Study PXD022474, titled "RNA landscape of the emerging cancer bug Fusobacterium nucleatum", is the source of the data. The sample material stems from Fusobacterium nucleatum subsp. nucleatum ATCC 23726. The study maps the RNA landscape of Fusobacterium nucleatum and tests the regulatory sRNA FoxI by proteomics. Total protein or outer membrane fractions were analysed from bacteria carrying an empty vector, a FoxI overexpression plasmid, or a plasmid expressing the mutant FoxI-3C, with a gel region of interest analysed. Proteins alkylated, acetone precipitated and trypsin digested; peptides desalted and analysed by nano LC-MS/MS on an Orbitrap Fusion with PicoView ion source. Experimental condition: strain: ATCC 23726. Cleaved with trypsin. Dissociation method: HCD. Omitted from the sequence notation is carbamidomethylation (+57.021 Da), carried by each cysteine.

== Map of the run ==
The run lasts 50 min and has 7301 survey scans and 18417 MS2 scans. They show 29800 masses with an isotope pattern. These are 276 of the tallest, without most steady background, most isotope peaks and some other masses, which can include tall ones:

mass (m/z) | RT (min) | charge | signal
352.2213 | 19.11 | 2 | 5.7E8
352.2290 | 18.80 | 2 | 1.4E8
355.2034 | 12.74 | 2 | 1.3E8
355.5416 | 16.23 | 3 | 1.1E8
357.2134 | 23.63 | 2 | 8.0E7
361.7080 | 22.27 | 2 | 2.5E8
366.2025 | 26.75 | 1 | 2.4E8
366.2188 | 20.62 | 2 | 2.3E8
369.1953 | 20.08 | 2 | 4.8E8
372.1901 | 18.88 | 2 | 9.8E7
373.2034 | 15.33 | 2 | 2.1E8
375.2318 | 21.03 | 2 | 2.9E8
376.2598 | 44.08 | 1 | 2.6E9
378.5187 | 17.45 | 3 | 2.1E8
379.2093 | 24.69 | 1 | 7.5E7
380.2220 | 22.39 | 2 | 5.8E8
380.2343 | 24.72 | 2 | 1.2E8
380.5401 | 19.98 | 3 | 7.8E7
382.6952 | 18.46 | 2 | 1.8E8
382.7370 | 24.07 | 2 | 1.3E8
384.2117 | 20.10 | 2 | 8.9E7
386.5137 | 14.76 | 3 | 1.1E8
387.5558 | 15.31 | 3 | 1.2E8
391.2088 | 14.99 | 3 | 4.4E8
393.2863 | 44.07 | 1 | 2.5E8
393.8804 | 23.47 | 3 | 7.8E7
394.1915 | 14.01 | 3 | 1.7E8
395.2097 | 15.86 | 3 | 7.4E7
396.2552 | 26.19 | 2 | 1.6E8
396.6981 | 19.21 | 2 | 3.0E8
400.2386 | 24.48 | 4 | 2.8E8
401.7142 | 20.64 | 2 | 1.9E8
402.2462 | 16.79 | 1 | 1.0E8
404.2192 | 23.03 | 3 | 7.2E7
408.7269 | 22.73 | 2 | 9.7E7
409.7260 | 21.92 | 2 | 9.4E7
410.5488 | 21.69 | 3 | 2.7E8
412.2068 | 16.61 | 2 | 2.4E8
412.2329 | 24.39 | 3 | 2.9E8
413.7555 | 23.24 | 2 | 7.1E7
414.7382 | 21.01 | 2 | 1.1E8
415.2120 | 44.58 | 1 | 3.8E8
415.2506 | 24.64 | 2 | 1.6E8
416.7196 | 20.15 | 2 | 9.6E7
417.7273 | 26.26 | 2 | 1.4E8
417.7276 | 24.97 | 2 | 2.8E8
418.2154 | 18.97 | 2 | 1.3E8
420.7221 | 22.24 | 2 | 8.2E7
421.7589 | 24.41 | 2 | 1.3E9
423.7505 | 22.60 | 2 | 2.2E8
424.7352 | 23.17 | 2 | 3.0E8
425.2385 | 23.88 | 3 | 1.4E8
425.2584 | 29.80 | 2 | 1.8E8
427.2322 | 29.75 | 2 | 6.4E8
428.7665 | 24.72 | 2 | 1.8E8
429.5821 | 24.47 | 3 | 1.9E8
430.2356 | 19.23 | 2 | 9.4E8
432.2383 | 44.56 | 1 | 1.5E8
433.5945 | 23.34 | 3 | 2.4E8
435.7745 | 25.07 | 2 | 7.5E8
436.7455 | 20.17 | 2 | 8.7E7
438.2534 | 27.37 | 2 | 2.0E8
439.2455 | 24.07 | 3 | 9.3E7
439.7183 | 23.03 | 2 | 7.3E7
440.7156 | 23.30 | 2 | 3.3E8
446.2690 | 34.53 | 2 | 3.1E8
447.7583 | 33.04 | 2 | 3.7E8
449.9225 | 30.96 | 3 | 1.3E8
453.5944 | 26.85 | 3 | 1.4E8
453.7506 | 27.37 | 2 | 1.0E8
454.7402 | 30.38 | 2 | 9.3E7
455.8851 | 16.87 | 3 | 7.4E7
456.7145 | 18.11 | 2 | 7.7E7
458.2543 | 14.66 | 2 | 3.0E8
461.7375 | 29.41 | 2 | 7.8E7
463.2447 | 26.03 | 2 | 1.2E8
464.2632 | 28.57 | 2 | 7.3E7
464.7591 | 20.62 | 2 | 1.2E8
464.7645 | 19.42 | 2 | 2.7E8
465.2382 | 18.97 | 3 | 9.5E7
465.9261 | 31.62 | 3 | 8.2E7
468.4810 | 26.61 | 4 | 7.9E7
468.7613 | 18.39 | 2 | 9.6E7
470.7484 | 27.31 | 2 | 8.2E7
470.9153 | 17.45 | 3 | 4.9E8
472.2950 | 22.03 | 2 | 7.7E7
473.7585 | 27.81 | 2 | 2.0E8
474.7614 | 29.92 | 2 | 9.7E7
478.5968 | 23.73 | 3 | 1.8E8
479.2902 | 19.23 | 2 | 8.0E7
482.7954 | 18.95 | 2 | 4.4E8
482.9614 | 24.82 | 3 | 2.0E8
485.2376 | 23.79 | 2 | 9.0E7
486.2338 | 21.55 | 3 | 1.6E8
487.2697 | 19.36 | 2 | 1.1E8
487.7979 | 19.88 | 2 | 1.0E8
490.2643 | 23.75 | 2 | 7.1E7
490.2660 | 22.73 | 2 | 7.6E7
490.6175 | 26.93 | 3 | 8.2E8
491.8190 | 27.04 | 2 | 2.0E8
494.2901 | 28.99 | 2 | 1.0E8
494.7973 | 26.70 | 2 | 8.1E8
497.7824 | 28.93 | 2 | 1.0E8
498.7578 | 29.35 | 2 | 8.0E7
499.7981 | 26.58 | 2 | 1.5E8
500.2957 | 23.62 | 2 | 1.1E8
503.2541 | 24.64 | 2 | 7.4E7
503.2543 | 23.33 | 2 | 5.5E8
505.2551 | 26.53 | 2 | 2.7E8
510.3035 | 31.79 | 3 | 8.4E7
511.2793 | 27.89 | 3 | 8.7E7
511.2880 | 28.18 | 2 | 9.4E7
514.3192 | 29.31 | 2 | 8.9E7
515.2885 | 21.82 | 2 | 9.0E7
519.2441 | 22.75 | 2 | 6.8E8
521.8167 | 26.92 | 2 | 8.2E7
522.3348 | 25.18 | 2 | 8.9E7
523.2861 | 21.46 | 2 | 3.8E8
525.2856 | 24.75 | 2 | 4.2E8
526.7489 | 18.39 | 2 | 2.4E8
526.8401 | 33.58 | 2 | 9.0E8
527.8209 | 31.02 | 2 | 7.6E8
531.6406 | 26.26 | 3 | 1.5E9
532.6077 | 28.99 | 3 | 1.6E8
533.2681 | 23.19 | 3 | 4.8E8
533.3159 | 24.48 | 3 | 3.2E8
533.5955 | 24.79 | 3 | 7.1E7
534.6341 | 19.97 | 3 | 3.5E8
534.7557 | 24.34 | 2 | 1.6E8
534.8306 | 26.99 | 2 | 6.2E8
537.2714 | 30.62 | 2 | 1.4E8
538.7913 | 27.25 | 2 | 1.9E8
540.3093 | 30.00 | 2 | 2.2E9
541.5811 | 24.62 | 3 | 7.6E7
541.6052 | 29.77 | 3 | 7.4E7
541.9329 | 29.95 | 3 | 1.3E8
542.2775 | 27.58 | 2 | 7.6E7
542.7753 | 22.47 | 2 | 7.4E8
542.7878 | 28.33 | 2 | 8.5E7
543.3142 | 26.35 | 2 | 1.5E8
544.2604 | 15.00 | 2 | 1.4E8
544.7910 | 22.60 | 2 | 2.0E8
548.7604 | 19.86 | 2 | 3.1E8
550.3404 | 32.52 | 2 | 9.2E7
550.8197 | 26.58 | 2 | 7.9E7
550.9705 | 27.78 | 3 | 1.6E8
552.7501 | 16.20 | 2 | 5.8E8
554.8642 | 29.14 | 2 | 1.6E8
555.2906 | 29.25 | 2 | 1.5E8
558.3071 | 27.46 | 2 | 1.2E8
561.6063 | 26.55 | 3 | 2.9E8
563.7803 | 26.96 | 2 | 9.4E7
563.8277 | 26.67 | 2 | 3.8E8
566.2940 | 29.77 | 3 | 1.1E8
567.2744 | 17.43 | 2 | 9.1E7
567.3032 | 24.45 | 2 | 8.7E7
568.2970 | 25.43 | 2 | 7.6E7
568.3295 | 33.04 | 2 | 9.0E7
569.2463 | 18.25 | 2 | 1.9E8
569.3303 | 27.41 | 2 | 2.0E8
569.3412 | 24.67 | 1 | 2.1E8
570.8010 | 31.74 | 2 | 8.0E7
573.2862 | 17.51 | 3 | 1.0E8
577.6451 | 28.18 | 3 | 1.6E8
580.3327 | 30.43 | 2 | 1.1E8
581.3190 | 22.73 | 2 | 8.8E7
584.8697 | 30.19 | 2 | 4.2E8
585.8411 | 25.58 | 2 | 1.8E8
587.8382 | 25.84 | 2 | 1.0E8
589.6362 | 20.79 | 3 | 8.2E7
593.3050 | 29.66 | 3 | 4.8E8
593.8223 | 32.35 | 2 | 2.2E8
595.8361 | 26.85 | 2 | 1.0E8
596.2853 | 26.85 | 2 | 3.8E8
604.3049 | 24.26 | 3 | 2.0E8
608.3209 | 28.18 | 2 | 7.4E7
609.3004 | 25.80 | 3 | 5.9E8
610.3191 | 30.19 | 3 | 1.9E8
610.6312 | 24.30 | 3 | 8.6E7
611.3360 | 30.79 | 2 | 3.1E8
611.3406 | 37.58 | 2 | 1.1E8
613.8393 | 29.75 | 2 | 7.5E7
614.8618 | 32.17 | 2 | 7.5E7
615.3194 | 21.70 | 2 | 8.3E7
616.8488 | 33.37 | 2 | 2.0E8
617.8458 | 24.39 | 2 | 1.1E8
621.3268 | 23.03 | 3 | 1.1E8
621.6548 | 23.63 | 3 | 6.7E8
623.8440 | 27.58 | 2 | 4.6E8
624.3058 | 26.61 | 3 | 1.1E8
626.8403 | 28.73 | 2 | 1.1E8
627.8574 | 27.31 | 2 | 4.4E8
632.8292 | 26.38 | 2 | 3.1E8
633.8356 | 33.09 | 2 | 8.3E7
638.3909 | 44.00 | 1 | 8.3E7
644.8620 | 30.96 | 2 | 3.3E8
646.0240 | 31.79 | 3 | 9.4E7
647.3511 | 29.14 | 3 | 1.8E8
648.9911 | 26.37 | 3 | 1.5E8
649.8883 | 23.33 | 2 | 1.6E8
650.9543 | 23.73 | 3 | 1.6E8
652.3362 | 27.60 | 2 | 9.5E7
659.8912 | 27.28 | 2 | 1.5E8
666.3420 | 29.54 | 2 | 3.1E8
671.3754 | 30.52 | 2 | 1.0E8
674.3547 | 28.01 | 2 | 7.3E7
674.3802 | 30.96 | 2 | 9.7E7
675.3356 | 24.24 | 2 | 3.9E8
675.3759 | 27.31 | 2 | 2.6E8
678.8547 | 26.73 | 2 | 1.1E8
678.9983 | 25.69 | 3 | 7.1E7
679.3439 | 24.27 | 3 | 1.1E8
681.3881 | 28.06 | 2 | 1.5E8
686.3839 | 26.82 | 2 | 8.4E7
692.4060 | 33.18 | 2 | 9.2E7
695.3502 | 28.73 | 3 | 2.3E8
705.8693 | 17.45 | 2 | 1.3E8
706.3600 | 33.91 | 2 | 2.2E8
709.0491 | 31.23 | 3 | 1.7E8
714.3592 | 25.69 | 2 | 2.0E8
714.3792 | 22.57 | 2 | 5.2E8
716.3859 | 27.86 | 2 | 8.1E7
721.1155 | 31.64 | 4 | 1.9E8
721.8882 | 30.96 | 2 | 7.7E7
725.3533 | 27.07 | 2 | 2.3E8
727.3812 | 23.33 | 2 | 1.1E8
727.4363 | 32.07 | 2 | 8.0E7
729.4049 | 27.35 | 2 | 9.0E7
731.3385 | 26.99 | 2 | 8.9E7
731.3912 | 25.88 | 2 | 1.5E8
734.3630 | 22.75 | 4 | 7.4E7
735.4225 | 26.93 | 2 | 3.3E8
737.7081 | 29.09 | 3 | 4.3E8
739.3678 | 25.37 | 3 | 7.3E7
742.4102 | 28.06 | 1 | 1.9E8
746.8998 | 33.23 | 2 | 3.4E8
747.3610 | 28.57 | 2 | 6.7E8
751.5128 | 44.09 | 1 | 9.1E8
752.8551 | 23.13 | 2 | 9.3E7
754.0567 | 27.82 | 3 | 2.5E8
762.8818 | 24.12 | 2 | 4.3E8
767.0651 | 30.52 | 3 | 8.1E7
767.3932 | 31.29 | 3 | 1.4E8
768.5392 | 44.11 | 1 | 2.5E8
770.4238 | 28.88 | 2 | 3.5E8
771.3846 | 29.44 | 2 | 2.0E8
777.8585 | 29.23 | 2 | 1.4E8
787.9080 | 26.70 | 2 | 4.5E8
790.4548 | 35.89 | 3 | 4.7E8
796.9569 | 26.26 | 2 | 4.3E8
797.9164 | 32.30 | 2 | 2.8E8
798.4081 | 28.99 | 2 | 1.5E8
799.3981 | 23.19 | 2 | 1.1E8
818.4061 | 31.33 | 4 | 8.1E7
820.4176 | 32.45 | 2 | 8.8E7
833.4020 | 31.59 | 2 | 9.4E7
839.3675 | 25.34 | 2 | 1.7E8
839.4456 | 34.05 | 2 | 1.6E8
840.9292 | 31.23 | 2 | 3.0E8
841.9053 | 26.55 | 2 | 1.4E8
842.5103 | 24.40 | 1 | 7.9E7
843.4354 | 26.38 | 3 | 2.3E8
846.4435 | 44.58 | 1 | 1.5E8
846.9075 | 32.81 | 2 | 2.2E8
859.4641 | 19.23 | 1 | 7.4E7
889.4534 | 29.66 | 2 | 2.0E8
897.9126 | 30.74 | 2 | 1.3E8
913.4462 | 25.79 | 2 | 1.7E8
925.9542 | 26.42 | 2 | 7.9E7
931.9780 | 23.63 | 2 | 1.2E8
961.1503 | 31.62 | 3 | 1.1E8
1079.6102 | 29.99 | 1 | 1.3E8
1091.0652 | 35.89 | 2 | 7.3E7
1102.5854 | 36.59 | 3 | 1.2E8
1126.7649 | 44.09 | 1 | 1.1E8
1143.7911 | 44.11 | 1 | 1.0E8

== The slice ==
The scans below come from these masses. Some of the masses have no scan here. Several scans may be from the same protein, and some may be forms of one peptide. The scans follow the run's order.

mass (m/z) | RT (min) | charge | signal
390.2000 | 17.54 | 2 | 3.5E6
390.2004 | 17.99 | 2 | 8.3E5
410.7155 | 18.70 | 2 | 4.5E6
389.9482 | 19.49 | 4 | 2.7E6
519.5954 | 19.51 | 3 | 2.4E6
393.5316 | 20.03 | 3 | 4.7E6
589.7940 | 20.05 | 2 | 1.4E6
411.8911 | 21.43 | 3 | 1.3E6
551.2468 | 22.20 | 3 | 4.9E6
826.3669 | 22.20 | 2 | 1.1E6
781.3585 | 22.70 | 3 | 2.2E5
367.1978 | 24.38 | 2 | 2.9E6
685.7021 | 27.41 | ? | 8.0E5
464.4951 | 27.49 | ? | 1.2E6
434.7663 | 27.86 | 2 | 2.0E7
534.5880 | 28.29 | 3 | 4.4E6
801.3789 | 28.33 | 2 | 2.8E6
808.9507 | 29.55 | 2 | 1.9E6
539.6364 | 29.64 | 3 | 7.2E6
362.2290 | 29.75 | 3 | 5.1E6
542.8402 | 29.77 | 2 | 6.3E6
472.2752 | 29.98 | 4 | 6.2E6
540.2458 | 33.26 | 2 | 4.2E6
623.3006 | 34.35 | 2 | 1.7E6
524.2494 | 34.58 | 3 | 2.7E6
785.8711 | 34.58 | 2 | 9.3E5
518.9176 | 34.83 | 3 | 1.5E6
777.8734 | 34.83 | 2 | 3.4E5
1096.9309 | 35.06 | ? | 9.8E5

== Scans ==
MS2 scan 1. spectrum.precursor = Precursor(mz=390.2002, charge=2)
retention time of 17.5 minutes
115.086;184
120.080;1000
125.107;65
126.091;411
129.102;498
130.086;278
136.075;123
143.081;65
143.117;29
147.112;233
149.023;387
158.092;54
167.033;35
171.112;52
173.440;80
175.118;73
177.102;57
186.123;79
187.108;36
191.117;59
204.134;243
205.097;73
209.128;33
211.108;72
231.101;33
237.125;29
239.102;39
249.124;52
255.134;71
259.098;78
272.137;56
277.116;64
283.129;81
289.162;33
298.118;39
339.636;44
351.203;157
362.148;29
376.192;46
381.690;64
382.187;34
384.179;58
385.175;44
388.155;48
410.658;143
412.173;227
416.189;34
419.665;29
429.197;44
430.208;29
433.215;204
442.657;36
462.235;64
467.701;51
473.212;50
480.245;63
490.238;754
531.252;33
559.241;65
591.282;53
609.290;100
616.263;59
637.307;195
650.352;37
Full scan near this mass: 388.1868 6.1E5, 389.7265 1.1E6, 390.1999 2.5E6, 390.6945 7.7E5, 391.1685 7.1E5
Peak labels: 120.080 imm(F); 129.102 y1-18; 130.086 y1-17; 147.112 y1; 186.123 y2-18; 187.108 y2-17; 204.134 y2; 351.203 y3; 381.690 prec-17^2; 429.197 b4; 462.235 y4-18; 480.245 y4; 650.352 y6
Candidate: EIGEFGK - secure

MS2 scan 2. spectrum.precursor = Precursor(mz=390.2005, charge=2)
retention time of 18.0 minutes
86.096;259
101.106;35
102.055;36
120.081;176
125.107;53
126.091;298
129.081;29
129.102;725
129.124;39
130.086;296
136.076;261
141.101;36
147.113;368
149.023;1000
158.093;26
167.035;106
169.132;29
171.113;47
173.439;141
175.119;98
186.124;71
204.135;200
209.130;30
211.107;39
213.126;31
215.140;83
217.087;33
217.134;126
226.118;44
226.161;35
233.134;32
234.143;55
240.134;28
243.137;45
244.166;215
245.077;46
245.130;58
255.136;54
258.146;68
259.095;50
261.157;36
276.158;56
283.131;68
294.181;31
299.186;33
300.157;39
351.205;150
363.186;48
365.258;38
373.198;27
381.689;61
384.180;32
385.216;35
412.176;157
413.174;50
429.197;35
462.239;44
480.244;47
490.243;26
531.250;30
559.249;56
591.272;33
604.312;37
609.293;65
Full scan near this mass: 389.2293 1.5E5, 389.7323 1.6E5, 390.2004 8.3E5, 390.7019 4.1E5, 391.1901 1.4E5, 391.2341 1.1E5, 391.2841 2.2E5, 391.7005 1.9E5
Same precursor as scan 1. Recurring here: that scan's b4, y1, y2, y3 and y4.
Peak labels: 86.096 imm(L/I); 101.106 imm(K); 102.055 a1; 120.081 imm(F); 129.102 y1-18; 130.086 y1-17; 147.113 y1; 186.124 y2-18; 204.135 y2; 215.140 a2; 243.137 b2; 300.157 b3; 351.205 y3; 381.689 prec-17^2; 429.197 b4; 462.239 y4-18; 480.244 y4
Candidate: EIGEFGK - probable

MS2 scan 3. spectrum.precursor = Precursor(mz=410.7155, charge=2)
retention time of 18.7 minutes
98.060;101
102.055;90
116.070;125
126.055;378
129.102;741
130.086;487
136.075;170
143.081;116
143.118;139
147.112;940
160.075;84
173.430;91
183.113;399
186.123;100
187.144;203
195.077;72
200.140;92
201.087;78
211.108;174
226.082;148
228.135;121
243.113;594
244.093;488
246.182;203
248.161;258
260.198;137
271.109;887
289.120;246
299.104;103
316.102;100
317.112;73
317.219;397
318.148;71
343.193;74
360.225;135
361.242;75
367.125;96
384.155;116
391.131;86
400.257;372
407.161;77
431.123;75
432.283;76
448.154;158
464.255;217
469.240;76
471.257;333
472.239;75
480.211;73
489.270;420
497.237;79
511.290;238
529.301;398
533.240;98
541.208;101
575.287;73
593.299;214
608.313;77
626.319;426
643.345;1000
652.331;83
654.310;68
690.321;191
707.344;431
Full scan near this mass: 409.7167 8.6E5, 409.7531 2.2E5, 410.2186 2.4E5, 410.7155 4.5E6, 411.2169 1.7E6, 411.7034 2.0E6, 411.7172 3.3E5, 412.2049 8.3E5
Peak labels: 102.055 imm(E); 129.102 y1-18; 130.086 y1-17; 147.112 y1; 200.140 a2; 211.108 b2-17; 228.135 b2; 260.198 y2; 317.219 y3; 318.148 int M(ox)GI; 391.131 int NEM(ox); 400.257 y4-64; 448.154 int NEM(ox)G; 464.255 y4; 497.237 b5-64; 529.301 y5-64; 575.287 y5-18; 593.299 y5; 643.345 y6-64; 690.321 y6-17; 707.344 y6
Candidate: LNEM(ox)GIK - secure

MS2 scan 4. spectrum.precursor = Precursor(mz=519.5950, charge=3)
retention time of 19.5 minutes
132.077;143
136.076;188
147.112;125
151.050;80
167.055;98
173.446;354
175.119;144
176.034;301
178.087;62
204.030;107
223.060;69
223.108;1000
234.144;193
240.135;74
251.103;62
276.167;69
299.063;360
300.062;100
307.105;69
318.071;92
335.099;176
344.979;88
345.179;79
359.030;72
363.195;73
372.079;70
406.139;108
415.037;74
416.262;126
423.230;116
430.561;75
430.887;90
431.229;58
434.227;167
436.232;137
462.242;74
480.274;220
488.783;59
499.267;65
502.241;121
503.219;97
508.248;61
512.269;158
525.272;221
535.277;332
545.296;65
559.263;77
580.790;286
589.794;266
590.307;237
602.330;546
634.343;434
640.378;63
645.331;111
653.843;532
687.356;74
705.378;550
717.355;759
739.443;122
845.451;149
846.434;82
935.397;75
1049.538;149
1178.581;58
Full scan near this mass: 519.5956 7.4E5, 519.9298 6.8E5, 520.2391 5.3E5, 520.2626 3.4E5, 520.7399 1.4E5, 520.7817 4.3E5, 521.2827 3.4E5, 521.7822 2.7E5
Peak labels: 136.076 imm(Y); 175.119 y1; 223.108 a2; 251.103 b2; 416.262 y3; 423.230 y7^2; 436.232 y11^3; 525.272 y9^2; 580.790 y10-18^2; 589.794 y10^2; 602.330 y5; 645.331 y11-17^2; 653.843 y11^2; 717.355 y6; 845.451 y7; 1049.538 y9; 1178.581 y10
Candidate: SYKEGFKDGEQLR - secure

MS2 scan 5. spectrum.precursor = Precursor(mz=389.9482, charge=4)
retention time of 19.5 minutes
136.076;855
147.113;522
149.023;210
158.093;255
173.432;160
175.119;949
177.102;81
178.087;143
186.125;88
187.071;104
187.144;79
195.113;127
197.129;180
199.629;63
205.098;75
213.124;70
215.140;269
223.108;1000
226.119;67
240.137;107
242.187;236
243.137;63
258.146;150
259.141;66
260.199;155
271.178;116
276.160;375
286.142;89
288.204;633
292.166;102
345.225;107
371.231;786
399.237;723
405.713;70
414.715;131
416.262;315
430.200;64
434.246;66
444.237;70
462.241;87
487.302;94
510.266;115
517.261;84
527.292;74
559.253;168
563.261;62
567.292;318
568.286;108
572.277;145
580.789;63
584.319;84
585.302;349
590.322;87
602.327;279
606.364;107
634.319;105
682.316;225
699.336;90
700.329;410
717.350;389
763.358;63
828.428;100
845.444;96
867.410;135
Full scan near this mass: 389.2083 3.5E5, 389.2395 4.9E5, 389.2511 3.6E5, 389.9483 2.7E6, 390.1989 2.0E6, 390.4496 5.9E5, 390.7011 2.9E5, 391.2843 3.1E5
Same neutral mass as scan 4, in a different charge state and at about the same time. The peaks in common include scan 4's y1, y3, y5, y6 and y7.
Peak labels: 136.076 imm(Y); 158.093 y1-17; 175.119 y1; 177.102 int GF-28; 187.071 int EG; 205.098 int GF; 223.108 a2; 240.137 int KE-18; 258.146 int KE; 271.178 y2-17; 288.204 y2; 292.166 int YK; 399.237 y3-17; 414.715 y7-17^2; 416.262 y3; 527.292 y4-18; 580.789 y10-18^2; 584.319 y5-18; 585.302 y5-17; 602.327 y5; 699.336 y6-18; 700.329 y6-17; 717.350 y6; 828.428 y7-17; 845.444 y7
Candidate: SYKEGFKDGEQLR - secure

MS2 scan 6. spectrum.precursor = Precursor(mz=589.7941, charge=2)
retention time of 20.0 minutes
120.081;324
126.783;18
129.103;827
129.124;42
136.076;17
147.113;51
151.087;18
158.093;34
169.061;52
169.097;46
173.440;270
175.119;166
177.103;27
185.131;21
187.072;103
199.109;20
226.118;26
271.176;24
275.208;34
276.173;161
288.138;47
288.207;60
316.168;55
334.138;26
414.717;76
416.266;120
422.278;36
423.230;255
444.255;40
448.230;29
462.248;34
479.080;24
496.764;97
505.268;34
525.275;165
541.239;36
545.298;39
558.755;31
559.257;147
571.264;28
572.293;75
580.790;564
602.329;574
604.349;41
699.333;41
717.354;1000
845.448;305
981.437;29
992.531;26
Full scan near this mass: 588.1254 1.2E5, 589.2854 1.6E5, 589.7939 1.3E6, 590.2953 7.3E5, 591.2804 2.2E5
Against scan 4, the neutral mass is about 378.19 Da lighter. Shared peaks include scan 4's y1, y3, y5, y6, y7, y7^2 and y9^2.
Peak labels: 120.081 imm(F); 158.093 y1-17; 169.061 b2-18; 175.119 y1; 187.072 b2; 271.176 y2-17; 276.173 int FK; 288.207 y2; 334.138 b3; 414.717 y7-17^2; 416.266 y3; 423.230 y7^2; 496.764 y8^2; 525.275 y9^2; 545.298 y4; 559.257 b5-18; 580.790 prec-18^2; 602.329 y5; 699.333 y6-18; 717.354 y6; 845.448 y7; 992.531 y8
Candidate: EGFKDGEQLR - secure

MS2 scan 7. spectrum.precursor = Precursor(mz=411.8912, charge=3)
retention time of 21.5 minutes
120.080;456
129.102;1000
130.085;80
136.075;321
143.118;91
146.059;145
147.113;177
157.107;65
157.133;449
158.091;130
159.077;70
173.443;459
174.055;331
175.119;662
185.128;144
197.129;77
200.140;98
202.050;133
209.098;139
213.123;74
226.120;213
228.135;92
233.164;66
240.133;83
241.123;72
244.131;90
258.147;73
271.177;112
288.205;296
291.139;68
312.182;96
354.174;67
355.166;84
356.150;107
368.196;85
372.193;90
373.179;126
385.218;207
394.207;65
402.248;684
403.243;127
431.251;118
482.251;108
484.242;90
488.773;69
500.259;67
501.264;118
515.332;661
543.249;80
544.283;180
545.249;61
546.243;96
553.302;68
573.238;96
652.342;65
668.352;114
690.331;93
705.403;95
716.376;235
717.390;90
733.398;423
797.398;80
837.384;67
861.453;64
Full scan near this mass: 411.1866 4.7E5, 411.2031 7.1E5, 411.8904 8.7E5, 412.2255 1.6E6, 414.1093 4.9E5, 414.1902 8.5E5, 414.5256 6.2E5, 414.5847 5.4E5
Peak labels: 157.107 y1-18; 158.091 y1-17; 175.119 y1; 200.140 int LN-28; 228.135 int LN; 240.133 b2-18; 241.123 b2-17; 244.131 int DK; 258.147 b2; 271.177 y2-17; 288.205 y2; 355.166 b3-18; 356.150 b3-17; 373.179 b3; 385.218 y3-17; 402.248 y3; 431.251 y6^2; 484.242 b4-17; 488.773 y7^2; 501.264 b4; 515.332 y4; 544.283 y8-18^2; 716.376 y5-17; 733.398 y5
Candidate: KEDKW(diox)LNIR - probable

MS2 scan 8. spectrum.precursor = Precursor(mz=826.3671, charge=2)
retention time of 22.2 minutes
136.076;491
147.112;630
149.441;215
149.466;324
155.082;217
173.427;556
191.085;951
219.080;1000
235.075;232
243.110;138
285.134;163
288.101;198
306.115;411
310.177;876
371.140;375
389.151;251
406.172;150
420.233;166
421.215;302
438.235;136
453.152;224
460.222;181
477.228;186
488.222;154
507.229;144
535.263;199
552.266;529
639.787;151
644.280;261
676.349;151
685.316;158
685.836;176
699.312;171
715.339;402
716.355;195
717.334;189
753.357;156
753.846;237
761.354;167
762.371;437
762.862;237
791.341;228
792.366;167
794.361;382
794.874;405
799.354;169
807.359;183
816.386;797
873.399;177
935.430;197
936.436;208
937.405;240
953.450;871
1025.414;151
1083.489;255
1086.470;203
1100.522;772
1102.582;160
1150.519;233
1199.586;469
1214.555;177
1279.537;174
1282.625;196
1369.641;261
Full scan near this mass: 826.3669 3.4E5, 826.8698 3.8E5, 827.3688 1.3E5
Peak labels: 136.076 imm(Y); 147.112 y1; 155.082 b2-64; 191.085 a2; 219.080 b2; 235.075 int SM(ox); 243.110 int NQ; 285.134 int FH; 288.101 b3-18; 306.115 b3; 310.177 y2; 389.151 b4-64; 406.172 int YNQ; 421.215 y3-17; 438.235 y3; 453.152 b4; 477.228 y7^2; 715.339 y5; 717.334 y11^2; 799.354 y6-17; 816.386 y6; 873.399 b8-64; 935.430 y7-18; 936.436 y7-17; 937.405 b8; 953.450 y7; 1083.489 y8-17; 1100.522 y8; 1199.586 y9; 1282.625 y10-64
Candidate: M(ox)ASM(ox)VFHTYNQYK - secure

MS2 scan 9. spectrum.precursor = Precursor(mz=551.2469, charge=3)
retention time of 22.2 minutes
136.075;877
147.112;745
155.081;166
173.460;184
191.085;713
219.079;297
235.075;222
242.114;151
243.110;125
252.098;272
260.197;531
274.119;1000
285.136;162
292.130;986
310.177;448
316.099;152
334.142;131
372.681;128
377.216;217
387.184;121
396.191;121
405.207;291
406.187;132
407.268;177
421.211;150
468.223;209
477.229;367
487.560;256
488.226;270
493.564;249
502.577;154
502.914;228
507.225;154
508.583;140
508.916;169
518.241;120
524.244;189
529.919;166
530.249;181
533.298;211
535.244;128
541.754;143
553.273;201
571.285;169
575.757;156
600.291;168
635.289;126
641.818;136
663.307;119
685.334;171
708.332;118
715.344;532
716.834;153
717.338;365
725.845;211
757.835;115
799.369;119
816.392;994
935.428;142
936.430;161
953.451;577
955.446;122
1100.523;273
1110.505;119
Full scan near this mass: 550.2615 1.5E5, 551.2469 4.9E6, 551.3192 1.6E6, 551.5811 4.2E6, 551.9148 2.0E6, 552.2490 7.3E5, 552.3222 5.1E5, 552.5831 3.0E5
Same neutral mass as scan 8, at another charge and at about the same time. Shared peaks include that scan's y1, y2, y5, y6, y7, y7^2, y8 and y11^2.
Peak labels: 136.075 imm(Y); 147.112 y1; 155.081 b2-64; 191.085 a2; 219.079 b2; 235.075 int SM(ox); 242.114 b3-64; 243.110 int NQ; 285.136 int FH; 292.130 int QY; 310.177 y2; 334.142 int SM(ox)V; 421.211 y3-17; 468.223 y7-18^2; 477.229 y7^2; 507.225 int TYNQ; 529.919 prec-64^3; 530.249 prec-64^3 iso1; 535.244 y4-17; 541.754 y8-18^2; 600.291 y9^2; 635.289 b6-64; 685.334 y11-64^2; 708.332 y11-18^2; 715.344 y5; 717.338 y11^2; 799.369 y6-17; 816.392 y6; 935.428 y7-18; 936.430 y7-17; 953.451 y7; 1100.523 y8
Candidate: M(ox)ASM(ox)VFHTYNQYK - secure

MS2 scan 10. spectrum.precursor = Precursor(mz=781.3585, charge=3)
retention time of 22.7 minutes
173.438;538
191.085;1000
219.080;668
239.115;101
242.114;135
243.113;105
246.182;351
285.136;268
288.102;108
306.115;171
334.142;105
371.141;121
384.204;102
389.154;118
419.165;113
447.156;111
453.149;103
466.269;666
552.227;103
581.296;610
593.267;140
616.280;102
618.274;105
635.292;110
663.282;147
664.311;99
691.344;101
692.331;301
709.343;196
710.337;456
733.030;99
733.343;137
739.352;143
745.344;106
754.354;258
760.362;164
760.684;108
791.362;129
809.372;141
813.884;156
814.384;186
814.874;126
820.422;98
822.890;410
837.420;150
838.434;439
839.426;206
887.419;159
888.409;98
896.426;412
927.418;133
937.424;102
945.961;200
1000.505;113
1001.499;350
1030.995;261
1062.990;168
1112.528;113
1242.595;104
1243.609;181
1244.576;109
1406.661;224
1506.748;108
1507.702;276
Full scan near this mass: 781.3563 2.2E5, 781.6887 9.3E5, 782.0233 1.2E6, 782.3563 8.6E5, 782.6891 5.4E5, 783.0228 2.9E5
Against scan 8, the neutral mass is about 690.33 Da heavier. Recurring here: scan 8's b2, b3 and b4. Moved by the same mass: that scan's y2 to 1000.505 (y8 here), y6 to 1506.748 (y12 here).
Peak labels: 191.085 a2; 219.080 b2; 242.114 b3-64; 246.182 y2; 288.102 b3-18; 306.115 b3; 334.142 int SM(ox)V; 384.204 int VFH; 453.149 b4; 466.269 y4; 635.292 b6-64; 691.344 y6-18; 692.331 y6-17; 709.343 y6; 745.344 y12-17^2; 813.884 y13-17^2; 814.384 y13-17^2 iso1; 820.422 y7-17; 887.419 y14-17^2; 1000.505 y8; 1242.595 y10; 1506.748 y12
Candidate: M(ox)ASM(ox)VFHTYNQYKENGYVK - secure

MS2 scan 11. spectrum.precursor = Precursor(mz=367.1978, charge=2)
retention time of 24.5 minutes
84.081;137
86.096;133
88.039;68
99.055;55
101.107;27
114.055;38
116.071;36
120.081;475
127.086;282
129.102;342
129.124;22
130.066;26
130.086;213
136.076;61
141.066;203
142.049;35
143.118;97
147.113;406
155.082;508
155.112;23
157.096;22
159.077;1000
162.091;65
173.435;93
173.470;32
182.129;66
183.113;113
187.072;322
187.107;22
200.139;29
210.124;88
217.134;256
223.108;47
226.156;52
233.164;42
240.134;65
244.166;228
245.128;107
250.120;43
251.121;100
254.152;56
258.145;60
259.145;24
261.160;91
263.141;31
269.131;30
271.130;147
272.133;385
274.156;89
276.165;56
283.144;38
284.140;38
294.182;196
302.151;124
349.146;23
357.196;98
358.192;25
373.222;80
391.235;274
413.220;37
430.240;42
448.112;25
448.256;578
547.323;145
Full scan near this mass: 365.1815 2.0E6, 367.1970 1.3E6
Peak labels: nothing assigned
Candidate: no confident match

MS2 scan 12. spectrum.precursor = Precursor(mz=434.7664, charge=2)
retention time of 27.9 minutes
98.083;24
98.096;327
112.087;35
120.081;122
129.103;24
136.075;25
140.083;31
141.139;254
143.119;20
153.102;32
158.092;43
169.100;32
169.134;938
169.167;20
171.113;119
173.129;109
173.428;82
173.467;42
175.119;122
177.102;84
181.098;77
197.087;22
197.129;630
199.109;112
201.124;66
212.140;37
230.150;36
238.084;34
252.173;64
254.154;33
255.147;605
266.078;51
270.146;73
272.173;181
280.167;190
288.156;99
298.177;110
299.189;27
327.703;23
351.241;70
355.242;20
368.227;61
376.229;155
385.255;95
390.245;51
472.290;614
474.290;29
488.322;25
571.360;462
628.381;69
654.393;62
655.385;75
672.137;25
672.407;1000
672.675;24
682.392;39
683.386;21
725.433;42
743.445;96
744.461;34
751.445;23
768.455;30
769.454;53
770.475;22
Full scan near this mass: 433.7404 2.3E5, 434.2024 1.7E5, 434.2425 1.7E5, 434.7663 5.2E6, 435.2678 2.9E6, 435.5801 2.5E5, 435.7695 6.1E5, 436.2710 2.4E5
Peak labels: nothing assigned
Candidate: unknown

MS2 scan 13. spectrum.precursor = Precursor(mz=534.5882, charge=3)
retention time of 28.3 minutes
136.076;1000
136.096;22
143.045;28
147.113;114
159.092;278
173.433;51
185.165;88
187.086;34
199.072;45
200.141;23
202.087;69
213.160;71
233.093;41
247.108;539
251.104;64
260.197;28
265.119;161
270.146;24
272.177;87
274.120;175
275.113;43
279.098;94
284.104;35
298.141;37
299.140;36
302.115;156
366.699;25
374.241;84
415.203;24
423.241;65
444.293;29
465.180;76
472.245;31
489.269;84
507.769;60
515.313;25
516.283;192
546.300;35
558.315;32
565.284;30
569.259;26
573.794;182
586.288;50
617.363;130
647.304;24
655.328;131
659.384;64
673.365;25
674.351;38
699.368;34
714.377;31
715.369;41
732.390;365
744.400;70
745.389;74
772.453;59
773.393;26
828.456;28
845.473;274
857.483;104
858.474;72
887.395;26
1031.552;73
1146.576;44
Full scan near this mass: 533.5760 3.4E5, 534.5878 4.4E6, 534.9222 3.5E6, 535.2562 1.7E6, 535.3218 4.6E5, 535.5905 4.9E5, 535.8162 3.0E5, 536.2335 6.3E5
Peak labels: 136.076 imm(Y); 147.113 y1; 159.092 imm(W); 251.104 int YD-28; 260.197 y2; 265.119 a2; 274.120 int DW-28; 279.098 int YD; 302.115 int DW; 366.699 y6^2; 374.241 y3; 423.241 y7^2; 465.180 int YDW; 472.245 y4-17; 489.269 y4; 507.769 y8-17^2; 516.283 y8^2; 565.284 y9-17^2; 573.794 y9^2; 617.363 y5; 655.328 y10^2; 714.377 y6-18; 715.369 y6-17; 732.390 y6; 828.456 y7-17; 845.473 y7; 1031.552 y8; 1146.576 y9
Candidate: EYYDWIDKDNLK - secure

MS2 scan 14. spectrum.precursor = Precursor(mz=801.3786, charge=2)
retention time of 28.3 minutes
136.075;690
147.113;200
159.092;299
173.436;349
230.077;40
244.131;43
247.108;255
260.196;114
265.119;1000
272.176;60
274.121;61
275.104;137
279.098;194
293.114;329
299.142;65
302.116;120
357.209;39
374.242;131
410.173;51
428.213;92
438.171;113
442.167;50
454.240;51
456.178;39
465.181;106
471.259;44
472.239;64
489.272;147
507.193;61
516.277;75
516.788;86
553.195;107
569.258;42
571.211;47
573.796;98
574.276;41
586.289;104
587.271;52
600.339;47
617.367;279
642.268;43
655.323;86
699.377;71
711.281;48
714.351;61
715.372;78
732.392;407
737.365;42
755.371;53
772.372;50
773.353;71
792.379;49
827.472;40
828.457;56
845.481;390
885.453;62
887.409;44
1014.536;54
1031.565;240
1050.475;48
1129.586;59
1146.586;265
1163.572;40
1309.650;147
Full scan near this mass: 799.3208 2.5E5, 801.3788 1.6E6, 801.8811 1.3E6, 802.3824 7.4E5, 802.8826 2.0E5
The same neutral mass as scan 13, in a different charge state and at about the same time. The peaks in common include that scan's y5, y6, y7, y8, y8^2, y9, y9^2 and y10^2.
Peak labels: 136.075 imm(Y); 147.113 y1; 159.092 imm(W); 230.077 int DN; 244.131 int DK; 260.196 y2; 265.119 a2; 274.121 int DW-28; 275.104 b2-18; 279.098 int YD; 293.114 b2; 302.116 int DW; 357.209 y3-17; 374.242 y3; 438.171 b3-18; 442.167 int YYD; 456.178 b3; 465.181 int YDW; 471.259 y4-18; 472.239 y4-17; 489.272 y4; 516.277 y8^2; 553.195 b4-18; 571.211 b4; 573.796 y9^2; 600.339 y5-17; 617.367 y5; 655.323 y10^2; 715.372 y6-17; 732.392 y6; 792.379 prec-18^2; 827.472 y7-18; 828.457 y7-17; 845.481 y7; 1014.536 y8-17; 1031.565 y8; 1146.586 y9; 1309.650 y10
Candidate: EYYDWIDKDNLK - secure

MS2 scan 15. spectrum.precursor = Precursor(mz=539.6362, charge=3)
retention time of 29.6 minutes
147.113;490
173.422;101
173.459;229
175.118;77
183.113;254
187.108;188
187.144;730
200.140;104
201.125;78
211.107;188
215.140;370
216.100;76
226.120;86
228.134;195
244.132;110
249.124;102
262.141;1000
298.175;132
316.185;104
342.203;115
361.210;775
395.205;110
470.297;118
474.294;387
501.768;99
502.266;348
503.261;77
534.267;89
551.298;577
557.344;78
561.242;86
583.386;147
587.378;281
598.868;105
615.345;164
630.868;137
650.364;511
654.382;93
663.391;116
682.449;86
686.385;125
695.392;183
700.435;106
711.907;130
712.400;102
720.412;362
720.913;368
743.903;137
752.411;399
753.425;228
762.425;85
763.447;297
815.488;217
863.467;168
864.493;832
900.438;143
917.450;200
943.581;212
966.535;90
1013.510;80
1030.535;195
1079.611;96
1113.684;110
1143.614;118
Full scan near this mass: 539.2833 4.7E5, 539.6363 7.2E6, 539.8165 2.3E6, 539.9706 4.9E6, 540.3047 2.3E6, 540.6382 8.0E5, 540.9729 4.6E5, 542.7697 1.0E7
Relative to scan 3, this peptide measures about 796.47 Da heavier. Recurring here: that scan's b2 and y1. Moved by the same mass: that scan's y3 to 1113.684 (y10 here).
Peak labels: 147.113 y1; 200.140 a2; 211.107 b2-17; 228.134 b2; 244.132 y2-18; 262.141 y2; 342.203 int DIL; 361.210 y3; 470.297 int IKDI; 474.294 y4; 557.344 y10^2; 561.242 b5; 587.378 y5; 598.868 y11-64^2; 630.868 y11^2; 663.391 y12-64^2; 682.449 y6-18; 686.385 y12-18^2; 695.392 y12^2; 720.412 y13-64^2; 720.913 y13-64^2 iso1; 743.903 y13-17^2; 752.411 y13^2; 815.488 y7; 917.450 b8; 943.581 y8; 966.535 b9-64; 1013.510 b9-17; 1030.535 b9; 1079.611 b10-64; 1113.684 y10; 1143.614 b10
Candidate: LNEM(ox)GIKDILIVDK - secure

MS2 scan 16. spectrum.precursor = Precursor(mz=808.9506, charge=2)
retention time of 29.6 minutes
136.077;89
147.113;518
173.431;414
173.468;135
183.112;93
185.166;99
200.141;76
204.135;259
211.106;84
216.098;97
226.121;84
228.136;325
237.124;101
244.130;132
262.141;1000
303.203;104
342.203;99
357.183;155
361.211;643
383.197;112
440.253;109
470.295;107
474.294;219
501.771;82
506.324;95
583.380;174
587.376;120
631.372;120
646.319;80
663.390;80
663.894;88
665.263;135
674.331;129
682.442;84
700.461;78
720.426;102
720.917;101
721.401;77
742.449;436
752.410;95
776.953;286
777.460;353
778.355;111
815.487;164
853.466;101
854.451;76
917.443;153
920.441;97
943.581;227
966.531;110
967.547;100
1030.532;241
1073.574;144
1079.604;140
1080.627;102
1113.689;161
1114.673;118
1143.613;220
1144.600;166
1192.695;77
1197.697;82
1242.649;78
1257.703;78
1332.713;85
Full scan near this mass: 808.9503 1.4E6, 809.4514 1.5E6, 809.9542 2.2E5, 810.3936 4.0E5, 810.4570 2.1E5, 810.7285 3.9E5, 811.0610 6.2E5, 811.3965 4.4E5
Same neutral mass as scan 15, at another charge and at about the same time. Shared peaks include scan 15's y2, y3, y4, y5, y7, y8, y10 and y13^2.
Peak labels: 147.113 y1; 200.141 a2; 211.106 b2-17; 228.136 b2; 244.130 y2-18; 262.141 y2; 342.203 int DIL; 357.183 b3; 361.211 y3; 474.294 y4; 587.376 y5; 674.331 b6; 682.442 y6-18; 700.461 y6; 752.410 y13^2; 776.953 prec-64^2; 777.460 prec-64^2 iso1; 815.487 y7; 917.443 b8; 943.581 y8; 966.531 b9-64; 1030.532 b9; 1113.689 y10; 1143.613 b10; 1192.695 b11-64
Candidate: LNEM(ox)GIKDILIVDK - secure

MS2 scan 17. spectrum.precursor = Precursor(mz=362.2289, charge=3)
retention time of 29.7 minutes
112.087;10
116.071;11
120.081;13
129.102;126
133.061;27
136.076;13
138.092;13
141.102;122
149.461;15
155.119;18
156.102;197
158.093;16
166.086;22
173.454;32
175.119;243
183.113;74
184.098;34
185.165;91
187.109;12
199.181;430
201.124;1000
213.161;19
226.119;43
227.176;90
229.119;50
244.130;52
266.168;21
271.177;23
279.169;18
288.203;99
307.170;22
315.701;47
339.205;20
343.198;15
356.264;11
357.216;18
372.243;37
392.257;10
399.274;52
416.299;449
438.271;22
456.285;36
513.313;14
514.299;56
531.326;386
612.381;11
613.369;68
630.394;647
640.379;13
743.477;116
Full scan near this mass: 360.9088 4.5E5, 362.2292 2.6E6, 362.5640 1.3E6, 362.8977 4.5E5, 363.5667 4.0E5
Peak labels: 112.087 imm(R-17); 158.093 y1-17; 175.119 y1; 185.165 int IV-28; 199.181 int IL-28; 201.124 a2; 213.161 int IV; 227.176 int IL; 229.119 b2; 244.130 int DK; 266.168 y4^2; 271.177 y2-17; 288.203 y2; 315.701 y5^2; 343.198 int VDK; 357.216 int DKL; 372.243 y6^2; 399.274 y3-17; 416.299 y3; 456.285 int IVDK; 513.313 y4-18; 514.299 y4-17; 531.326 y4; 612.381 y5-18; 613.369 y5-17; 630.394 y5; 743.477 y6
Candidate: DILIVDKLR - secure

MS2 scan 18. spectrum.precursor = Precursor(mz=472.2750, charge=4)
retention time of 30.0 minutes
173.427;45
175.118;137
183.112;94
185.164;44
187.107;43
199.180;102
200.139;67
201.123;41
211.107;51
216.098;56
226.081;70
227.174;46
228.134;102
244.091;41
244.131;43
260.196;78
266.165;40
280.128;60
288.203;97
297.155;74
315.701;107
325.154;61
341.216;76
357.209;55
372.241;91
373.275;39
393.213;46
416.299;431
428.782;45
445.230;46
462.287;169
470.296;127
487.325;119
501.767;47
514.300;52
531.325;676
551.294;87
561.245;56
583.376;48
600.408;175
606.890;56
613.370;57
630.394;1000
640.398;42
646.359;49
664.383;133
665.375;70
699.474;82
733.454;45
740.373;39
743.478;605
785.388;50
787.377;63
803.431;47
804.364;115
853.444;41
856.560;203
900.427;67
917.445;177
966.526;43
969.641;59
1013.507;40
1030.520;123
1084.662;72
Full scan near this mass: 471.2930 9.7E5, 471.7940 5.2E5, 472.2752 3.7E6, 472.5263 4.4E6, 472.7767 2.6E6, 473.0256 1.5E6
Against scan 15, the neutral mass is about 269.18 Da heavier. Shared peaks include scan 15's b2, b8 and b9. Moved by the same mass: scan 15's y1 to 416.299 (y3 here), y2 to 531.325 (y4 here), y3 to 630.394 (y5 here), y4 to 743.478 (y6 here), y5 to 856.560 (y7 here).
Peak labels: 175.118 y1; 199.180 int IL-28; 200.139 a2; 211.107 b2-17; 216.098 int NE-28; 226.081 int NE-18; 227.174 int IL; 228.134 b2; 244.091 int NE; 244.131 int KD; 266.165 y4^2; 288.203 y2; 315.701 y5^2; 372.241 y6^2; 416.299 y3; 428.782 y7^2; 470.296 int IKDI; 514.300 y4-17; 531.325 y4; 606.890 y10^2; 613.370 y5-17; 630.394 y5; 743.478 y6; 785.388 b7-17; 853.444 b8-64; 856.560 y7; 900.427 b8-17; 917.445 b8; 966.526 b9-64; 969.641 y8; 1013.507 b9-17; 1030.520 b9; 1084.662 y9
Candidate: LNEM(ox)GIKDILIVDKLR - secure

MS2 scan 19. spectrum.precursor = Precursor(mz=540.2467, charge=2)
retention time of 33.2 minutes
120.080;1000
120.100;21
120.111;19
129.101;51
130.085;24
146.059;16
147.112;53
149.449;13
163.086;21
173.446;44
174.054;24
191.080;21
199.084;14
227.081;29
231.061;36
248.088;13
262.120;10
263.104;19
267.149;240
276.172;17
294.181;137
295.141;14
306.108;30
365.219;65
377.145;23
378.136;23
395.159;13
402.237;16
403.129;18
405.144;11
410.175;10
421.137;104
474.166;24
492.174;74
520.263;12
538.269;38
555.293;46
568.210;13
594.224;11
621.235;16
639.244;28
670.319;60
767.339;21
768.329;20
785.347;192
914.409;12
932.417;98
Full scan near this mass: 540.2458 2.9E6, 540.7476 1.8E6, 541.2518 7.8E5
Peak labels: 120.080 imm(F); 129.101 y1-18; 130.085 y1-17; 147.112 y1; 231.061 int DD; 262.120 int W(kyn)A; 263.104 int FD; 267.149 a2; 276.172 y2-18; 294.181 y2; 295.141 b2; 306.108 int DW(kyn); 365.219 y3; 377.145 int DW(kyn)A; 410.175 b3; 421.137 int DDW(kyn); 492.174 int DDW(kyn)A; 538.269 y4-17; 555.293 y4; 670.319 y5; 767.339 y6-18; 785.347 y6; 914.409 y7-18; 932.417 y7
Candidate: FFDDW(kyn)AFK - probable

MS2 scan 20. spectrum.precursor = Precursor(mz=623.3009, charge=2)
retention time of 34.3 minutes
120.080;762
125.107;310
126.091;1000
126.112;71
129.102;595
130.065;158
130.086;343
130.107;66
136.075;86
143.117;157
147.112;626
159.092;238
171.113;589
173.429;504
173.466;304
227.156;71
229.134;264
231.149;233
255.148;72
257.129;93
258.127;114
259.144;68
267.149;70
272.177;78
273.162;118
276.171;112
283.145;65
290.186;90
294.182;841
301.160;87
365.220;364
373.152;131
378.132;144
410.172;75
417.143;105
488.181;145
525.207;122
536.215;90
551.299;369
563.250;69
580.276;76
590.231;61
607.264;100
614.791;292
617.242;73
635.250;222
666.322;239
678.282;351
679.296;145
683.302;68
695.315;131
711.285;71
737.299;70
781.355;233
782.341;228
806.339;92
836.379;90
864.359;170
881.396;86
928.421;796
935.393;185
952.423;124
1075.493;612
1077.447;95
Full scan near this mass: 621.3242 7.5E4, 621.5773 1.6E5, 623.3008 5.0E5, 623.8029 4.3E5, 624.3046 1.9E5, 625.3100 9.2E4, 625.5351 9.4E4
Relative to scan 19, this peptide measures about 166.11 Da heavier. The peaks in common include scan 19's y1, y2 and y3.
Peak labels: 120.080 imm(F); 129.102 y1-18; 130.086 y1-17; 130.107 y1-18 iso1; 143.117 a1; 147.112 y1; 159.092 imm(W); 171.113 b1; 258.127 int WA; 276.171 y2-18; 290.186 a2; 294.182 y2; 301.160 b2-17; 365.220 y3; 373.152 int DWA; 378.132 int FDD; 410.172 int FFD; 417.143 int DDW; 488.181 int DDWA; 551.299 y4; 563.250 b4-17; 580.276 b4; 614.791 prec-17^2; 666.322 y5; 678.282 b5-17; 695.315 b5; 781.355 y6; 864.359 b6-17; 881.396 b6; 928.421 y7; 935.393 b7-17; 952.423 b7; 1075.493 y8
Candidate: (ac)-KFFDDWAFK - probable

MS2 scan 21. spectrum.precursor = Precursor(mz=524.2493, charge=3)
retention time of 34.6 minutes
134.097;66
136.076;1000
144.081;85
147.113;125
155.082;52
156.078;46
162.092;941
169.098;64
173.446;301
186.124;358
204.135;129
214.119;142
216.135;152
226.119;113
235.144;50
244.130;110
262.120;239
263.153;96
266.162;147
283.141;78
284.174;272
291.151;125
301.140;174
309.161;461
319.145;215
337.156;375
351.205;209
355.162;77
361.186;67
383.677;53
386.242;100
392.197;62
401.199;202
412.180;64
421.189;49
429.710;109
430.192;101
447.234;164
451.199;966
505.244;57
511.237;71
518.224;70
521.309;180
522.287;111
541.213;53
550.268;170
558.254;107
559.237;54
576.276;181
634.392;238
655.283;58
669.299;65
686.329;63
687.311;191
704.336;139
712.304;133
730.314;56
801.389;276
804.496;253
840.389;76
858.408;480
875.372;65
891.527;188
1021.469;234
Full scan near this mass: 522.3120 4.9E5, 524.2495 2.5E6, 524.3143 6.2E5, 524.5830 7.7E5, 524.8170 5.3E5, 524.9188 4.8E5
Peak labels: 136.076 imm(Y); 147.113 y1; 155.082 int GP; 162.092 a1; 186.124 int NV-28; 214.119 int NV; 226.119 int PQ; 262.120 int FN; 266.162 y2-18; 283.141 int GPQ; 284.174 y2; 309.161 a2; 319.145 b2-18; 337.156 b2; 355.162 int PQE; 361.186 int FNV; 392.197 y6-18^2; 401.199 y6^2; 412.180 int GPQE; 421.189 y7-17^2; 429.710 y7^2; 447.234 y3; 451.199 b3; 511.237 y8^2; 518.224 int PQEY; 550.268 b4; 576.276 y4; 655.283 int PQEYH; 686.329 y5-18; 687.311 y5-17; 704.336 y5; 801.389 y6; 840.389 y7-18; 858.408 y7; 1021.469 y8
Candidate: (ac)-FFNVYGPQEYHK - probable

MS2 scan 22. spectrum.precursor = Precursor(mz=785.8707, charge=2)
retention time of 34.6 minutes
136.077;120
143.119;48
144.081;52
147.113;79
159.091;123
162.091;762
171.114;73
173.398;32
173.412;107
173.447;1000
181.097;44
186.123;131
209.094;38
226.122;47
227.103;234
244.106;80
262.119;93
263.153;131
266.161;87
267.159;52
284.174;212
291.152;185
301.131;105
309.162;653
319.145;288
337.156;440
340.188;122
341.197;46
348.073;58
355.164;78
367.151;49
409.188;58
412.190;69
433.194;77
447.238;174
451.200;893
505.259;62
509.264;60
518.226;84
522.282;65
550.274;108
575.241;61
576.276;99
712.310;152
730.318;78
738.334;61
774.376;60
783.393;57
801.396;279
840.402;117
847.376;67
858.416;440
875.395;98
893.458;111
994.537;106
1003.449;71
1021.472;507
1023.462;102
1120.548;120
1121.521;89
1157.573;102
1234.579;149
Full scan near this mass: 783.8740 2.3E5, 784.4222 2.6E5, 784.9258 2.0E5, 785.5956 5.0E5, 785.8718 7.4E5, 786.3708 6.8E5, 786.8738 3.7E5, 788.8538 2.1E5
The same neutral mass as scan 21, at another charge and at about the same time. Shared peaks include that scan's b4, y1, y2, y3, y4, y6, y7 and y8.
Peak labels: 136.077 imm(Y); 147.113 y1; 162.091 a1; 226.122 int PQ; 262.119 int FN; 266.161 y2-18; 284.174 y2; 301.131 int YH; 309.162 a2; 319.145 b2-18; 337.156 b2; 355.164 int PQE; 433.194 b3-18; 447.238 y3; 451.200 b3; 518.226 int PQEY; 550.274 b4; 576.276 y4; 783.393 y6-18; 801.396 y6; 840.402 y7-18; 858.416 y7; 1021.472 y8; 1120.548 y9; 1234.579 y10
Candidate: (ac)-FFNVYGPQEYHK - favoured

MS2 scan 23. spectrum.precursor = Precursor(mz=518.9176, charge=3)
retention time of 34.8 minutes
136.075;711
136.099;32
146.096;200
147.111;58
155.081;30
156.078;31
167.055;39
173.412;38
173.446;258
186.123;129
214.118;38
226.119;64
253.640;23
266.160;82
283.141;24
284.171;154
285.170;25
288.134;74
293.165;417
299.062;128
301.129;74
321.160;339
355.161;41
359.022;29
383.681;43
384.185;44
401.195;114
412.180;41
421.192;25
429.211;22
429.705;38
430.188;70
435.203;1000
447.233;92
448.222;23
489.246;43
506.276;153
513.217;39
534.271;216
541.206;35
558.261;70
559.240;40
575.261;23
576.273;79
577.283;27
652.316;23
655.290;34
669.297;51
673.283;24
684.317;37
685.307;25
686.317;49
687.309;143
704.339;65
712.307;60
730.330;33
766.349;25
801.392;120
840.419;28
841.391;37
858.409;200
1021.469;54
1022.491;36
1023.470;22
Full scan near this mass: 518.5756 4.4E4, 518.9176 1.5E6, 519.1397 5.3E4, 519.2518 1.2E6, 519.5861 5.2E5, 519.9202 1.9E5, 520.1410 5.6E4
Relative to scan 21, the neutral mass is about 16.00 Da lighter. Shared peaks include scan 21's y3, y4, y5, y6, y6^2, y7, y7^2 and y8. Moved by the same mass: scan 21's b2 to 321.160, b3 to 435.203, b4 to 534.271.
Peak labels: 136.075 imm(Y); 146.096 a1; 147.111 y1; 155.081 int GP; 186.123 int NV-28; 214.118 int NV; 226.119 int PQ; 266.160 y2-18; 283.141 int GPQ; 284.171 y2; 293.165 a2; 301.129 int YH; 321.160 b2; 355.161 int PQE; 401.195 y6^2; 412.180 int GPQE; 421.192 y7-17^2; 429.705 y7^2; 435.203 b3; 447.233 y3; 506.276 a4; 534.271 b4; 558.261 y4-18; 559.240 y4-17; 576.273 y4; 686.317 y5-18; 687.309 y5-17; 704.339 y5; 801.392 y6; 841.391 y7-17; 858.409 y7; 1021.469 y8
Candidate: (+26)-FFNVYGPQEYHK - probable

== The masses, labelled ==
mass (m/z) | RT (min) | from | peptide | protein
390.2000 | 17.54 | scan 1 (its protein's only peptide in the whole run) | EIGEFGK | Uncharacterized protein (A0AAX3MAF0) (rests on one peptide)
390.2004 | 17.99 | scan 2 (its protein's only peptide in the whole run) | EIGEFGK | Uncharacterized protein (A0AAX3MAF0) (rests on one peptide)
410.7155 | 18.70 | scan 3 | LNEM(ox)GIK | hldD
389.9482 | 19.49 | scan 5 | SYKEGFKDGEQLR | hldD
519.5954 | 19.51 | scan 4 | SYKEGFKDGEQLR | hldD
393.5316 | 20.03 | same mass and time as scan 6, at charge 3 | EGFKDGEQLR | hldD
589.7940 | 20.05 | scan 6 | EGFKDGEQLR | hldD
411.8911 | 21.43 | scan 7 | KEDKW(diox)LNIR | hldD
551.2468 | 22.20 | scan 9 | M(ox)ASM(ox)VFHTYNQYK | hldD
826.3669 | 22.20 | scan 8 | M(ox)ASM(ox)VFHTYNQYK | hldD
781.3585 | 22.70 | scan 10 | M(ox)ASM(ox)VFHTYNQYKENGYVK | hldD
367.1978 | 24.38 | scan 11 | unknown | -
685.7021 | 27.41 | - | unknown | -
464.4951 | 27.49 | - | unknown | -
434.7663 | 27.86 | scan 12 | unknown | -
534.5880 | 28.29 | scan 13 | EYYDWIDKDNLK | hldD
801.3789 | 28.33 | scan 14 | EYYDWIDKDNLK | hldD
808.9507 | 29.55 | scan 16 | LNEM(ox)GIKDILIVDK | hldD
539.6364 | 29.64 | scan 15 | LNEM(ox)GIKDILIVDK | hldD
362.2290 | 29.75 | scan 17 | DILIVDKLR | hldD
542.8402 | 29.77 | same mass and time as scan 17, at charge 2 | DILIVDKLR | hldD
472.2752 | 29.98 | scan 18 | LNEM(ox)GIKDILIVDKLR | hldD
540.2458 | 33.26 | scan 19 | FFDDW(kyn)AFK | hldD
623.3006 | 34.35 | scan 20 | (ac)-KFFDDWAFK | hldD
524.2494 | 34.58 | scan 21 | (ac)-FFNVYGPQEYHK | hldD
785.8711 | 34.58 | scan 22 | (ac)-FFNVYGPQEYHK (uncertain) | hldD, if the peptide is right
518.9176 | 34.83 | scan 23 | (+26)-FFNVYGPQEYHK | hldD
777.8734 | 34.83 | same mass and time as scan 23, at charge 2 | (+26)-FFNVYGPQEYHK | hldD
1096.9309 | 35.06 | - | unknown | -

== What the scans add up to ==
- Scans 3, 4, 5, 6, 7, 8, 9, 10, 13, 14, 15, 16, 17, 18, 19, 20, 21 and 23: 13 peptides of ADP-L-glycero-D-manno-heptose-6-epimerase (hldD, Q8RIA5). These scans cover residues 19-43, 46-57, 150-158, 171-182, 185-203 and 207-219 of its 332 residues. Scan 22 may belong here too.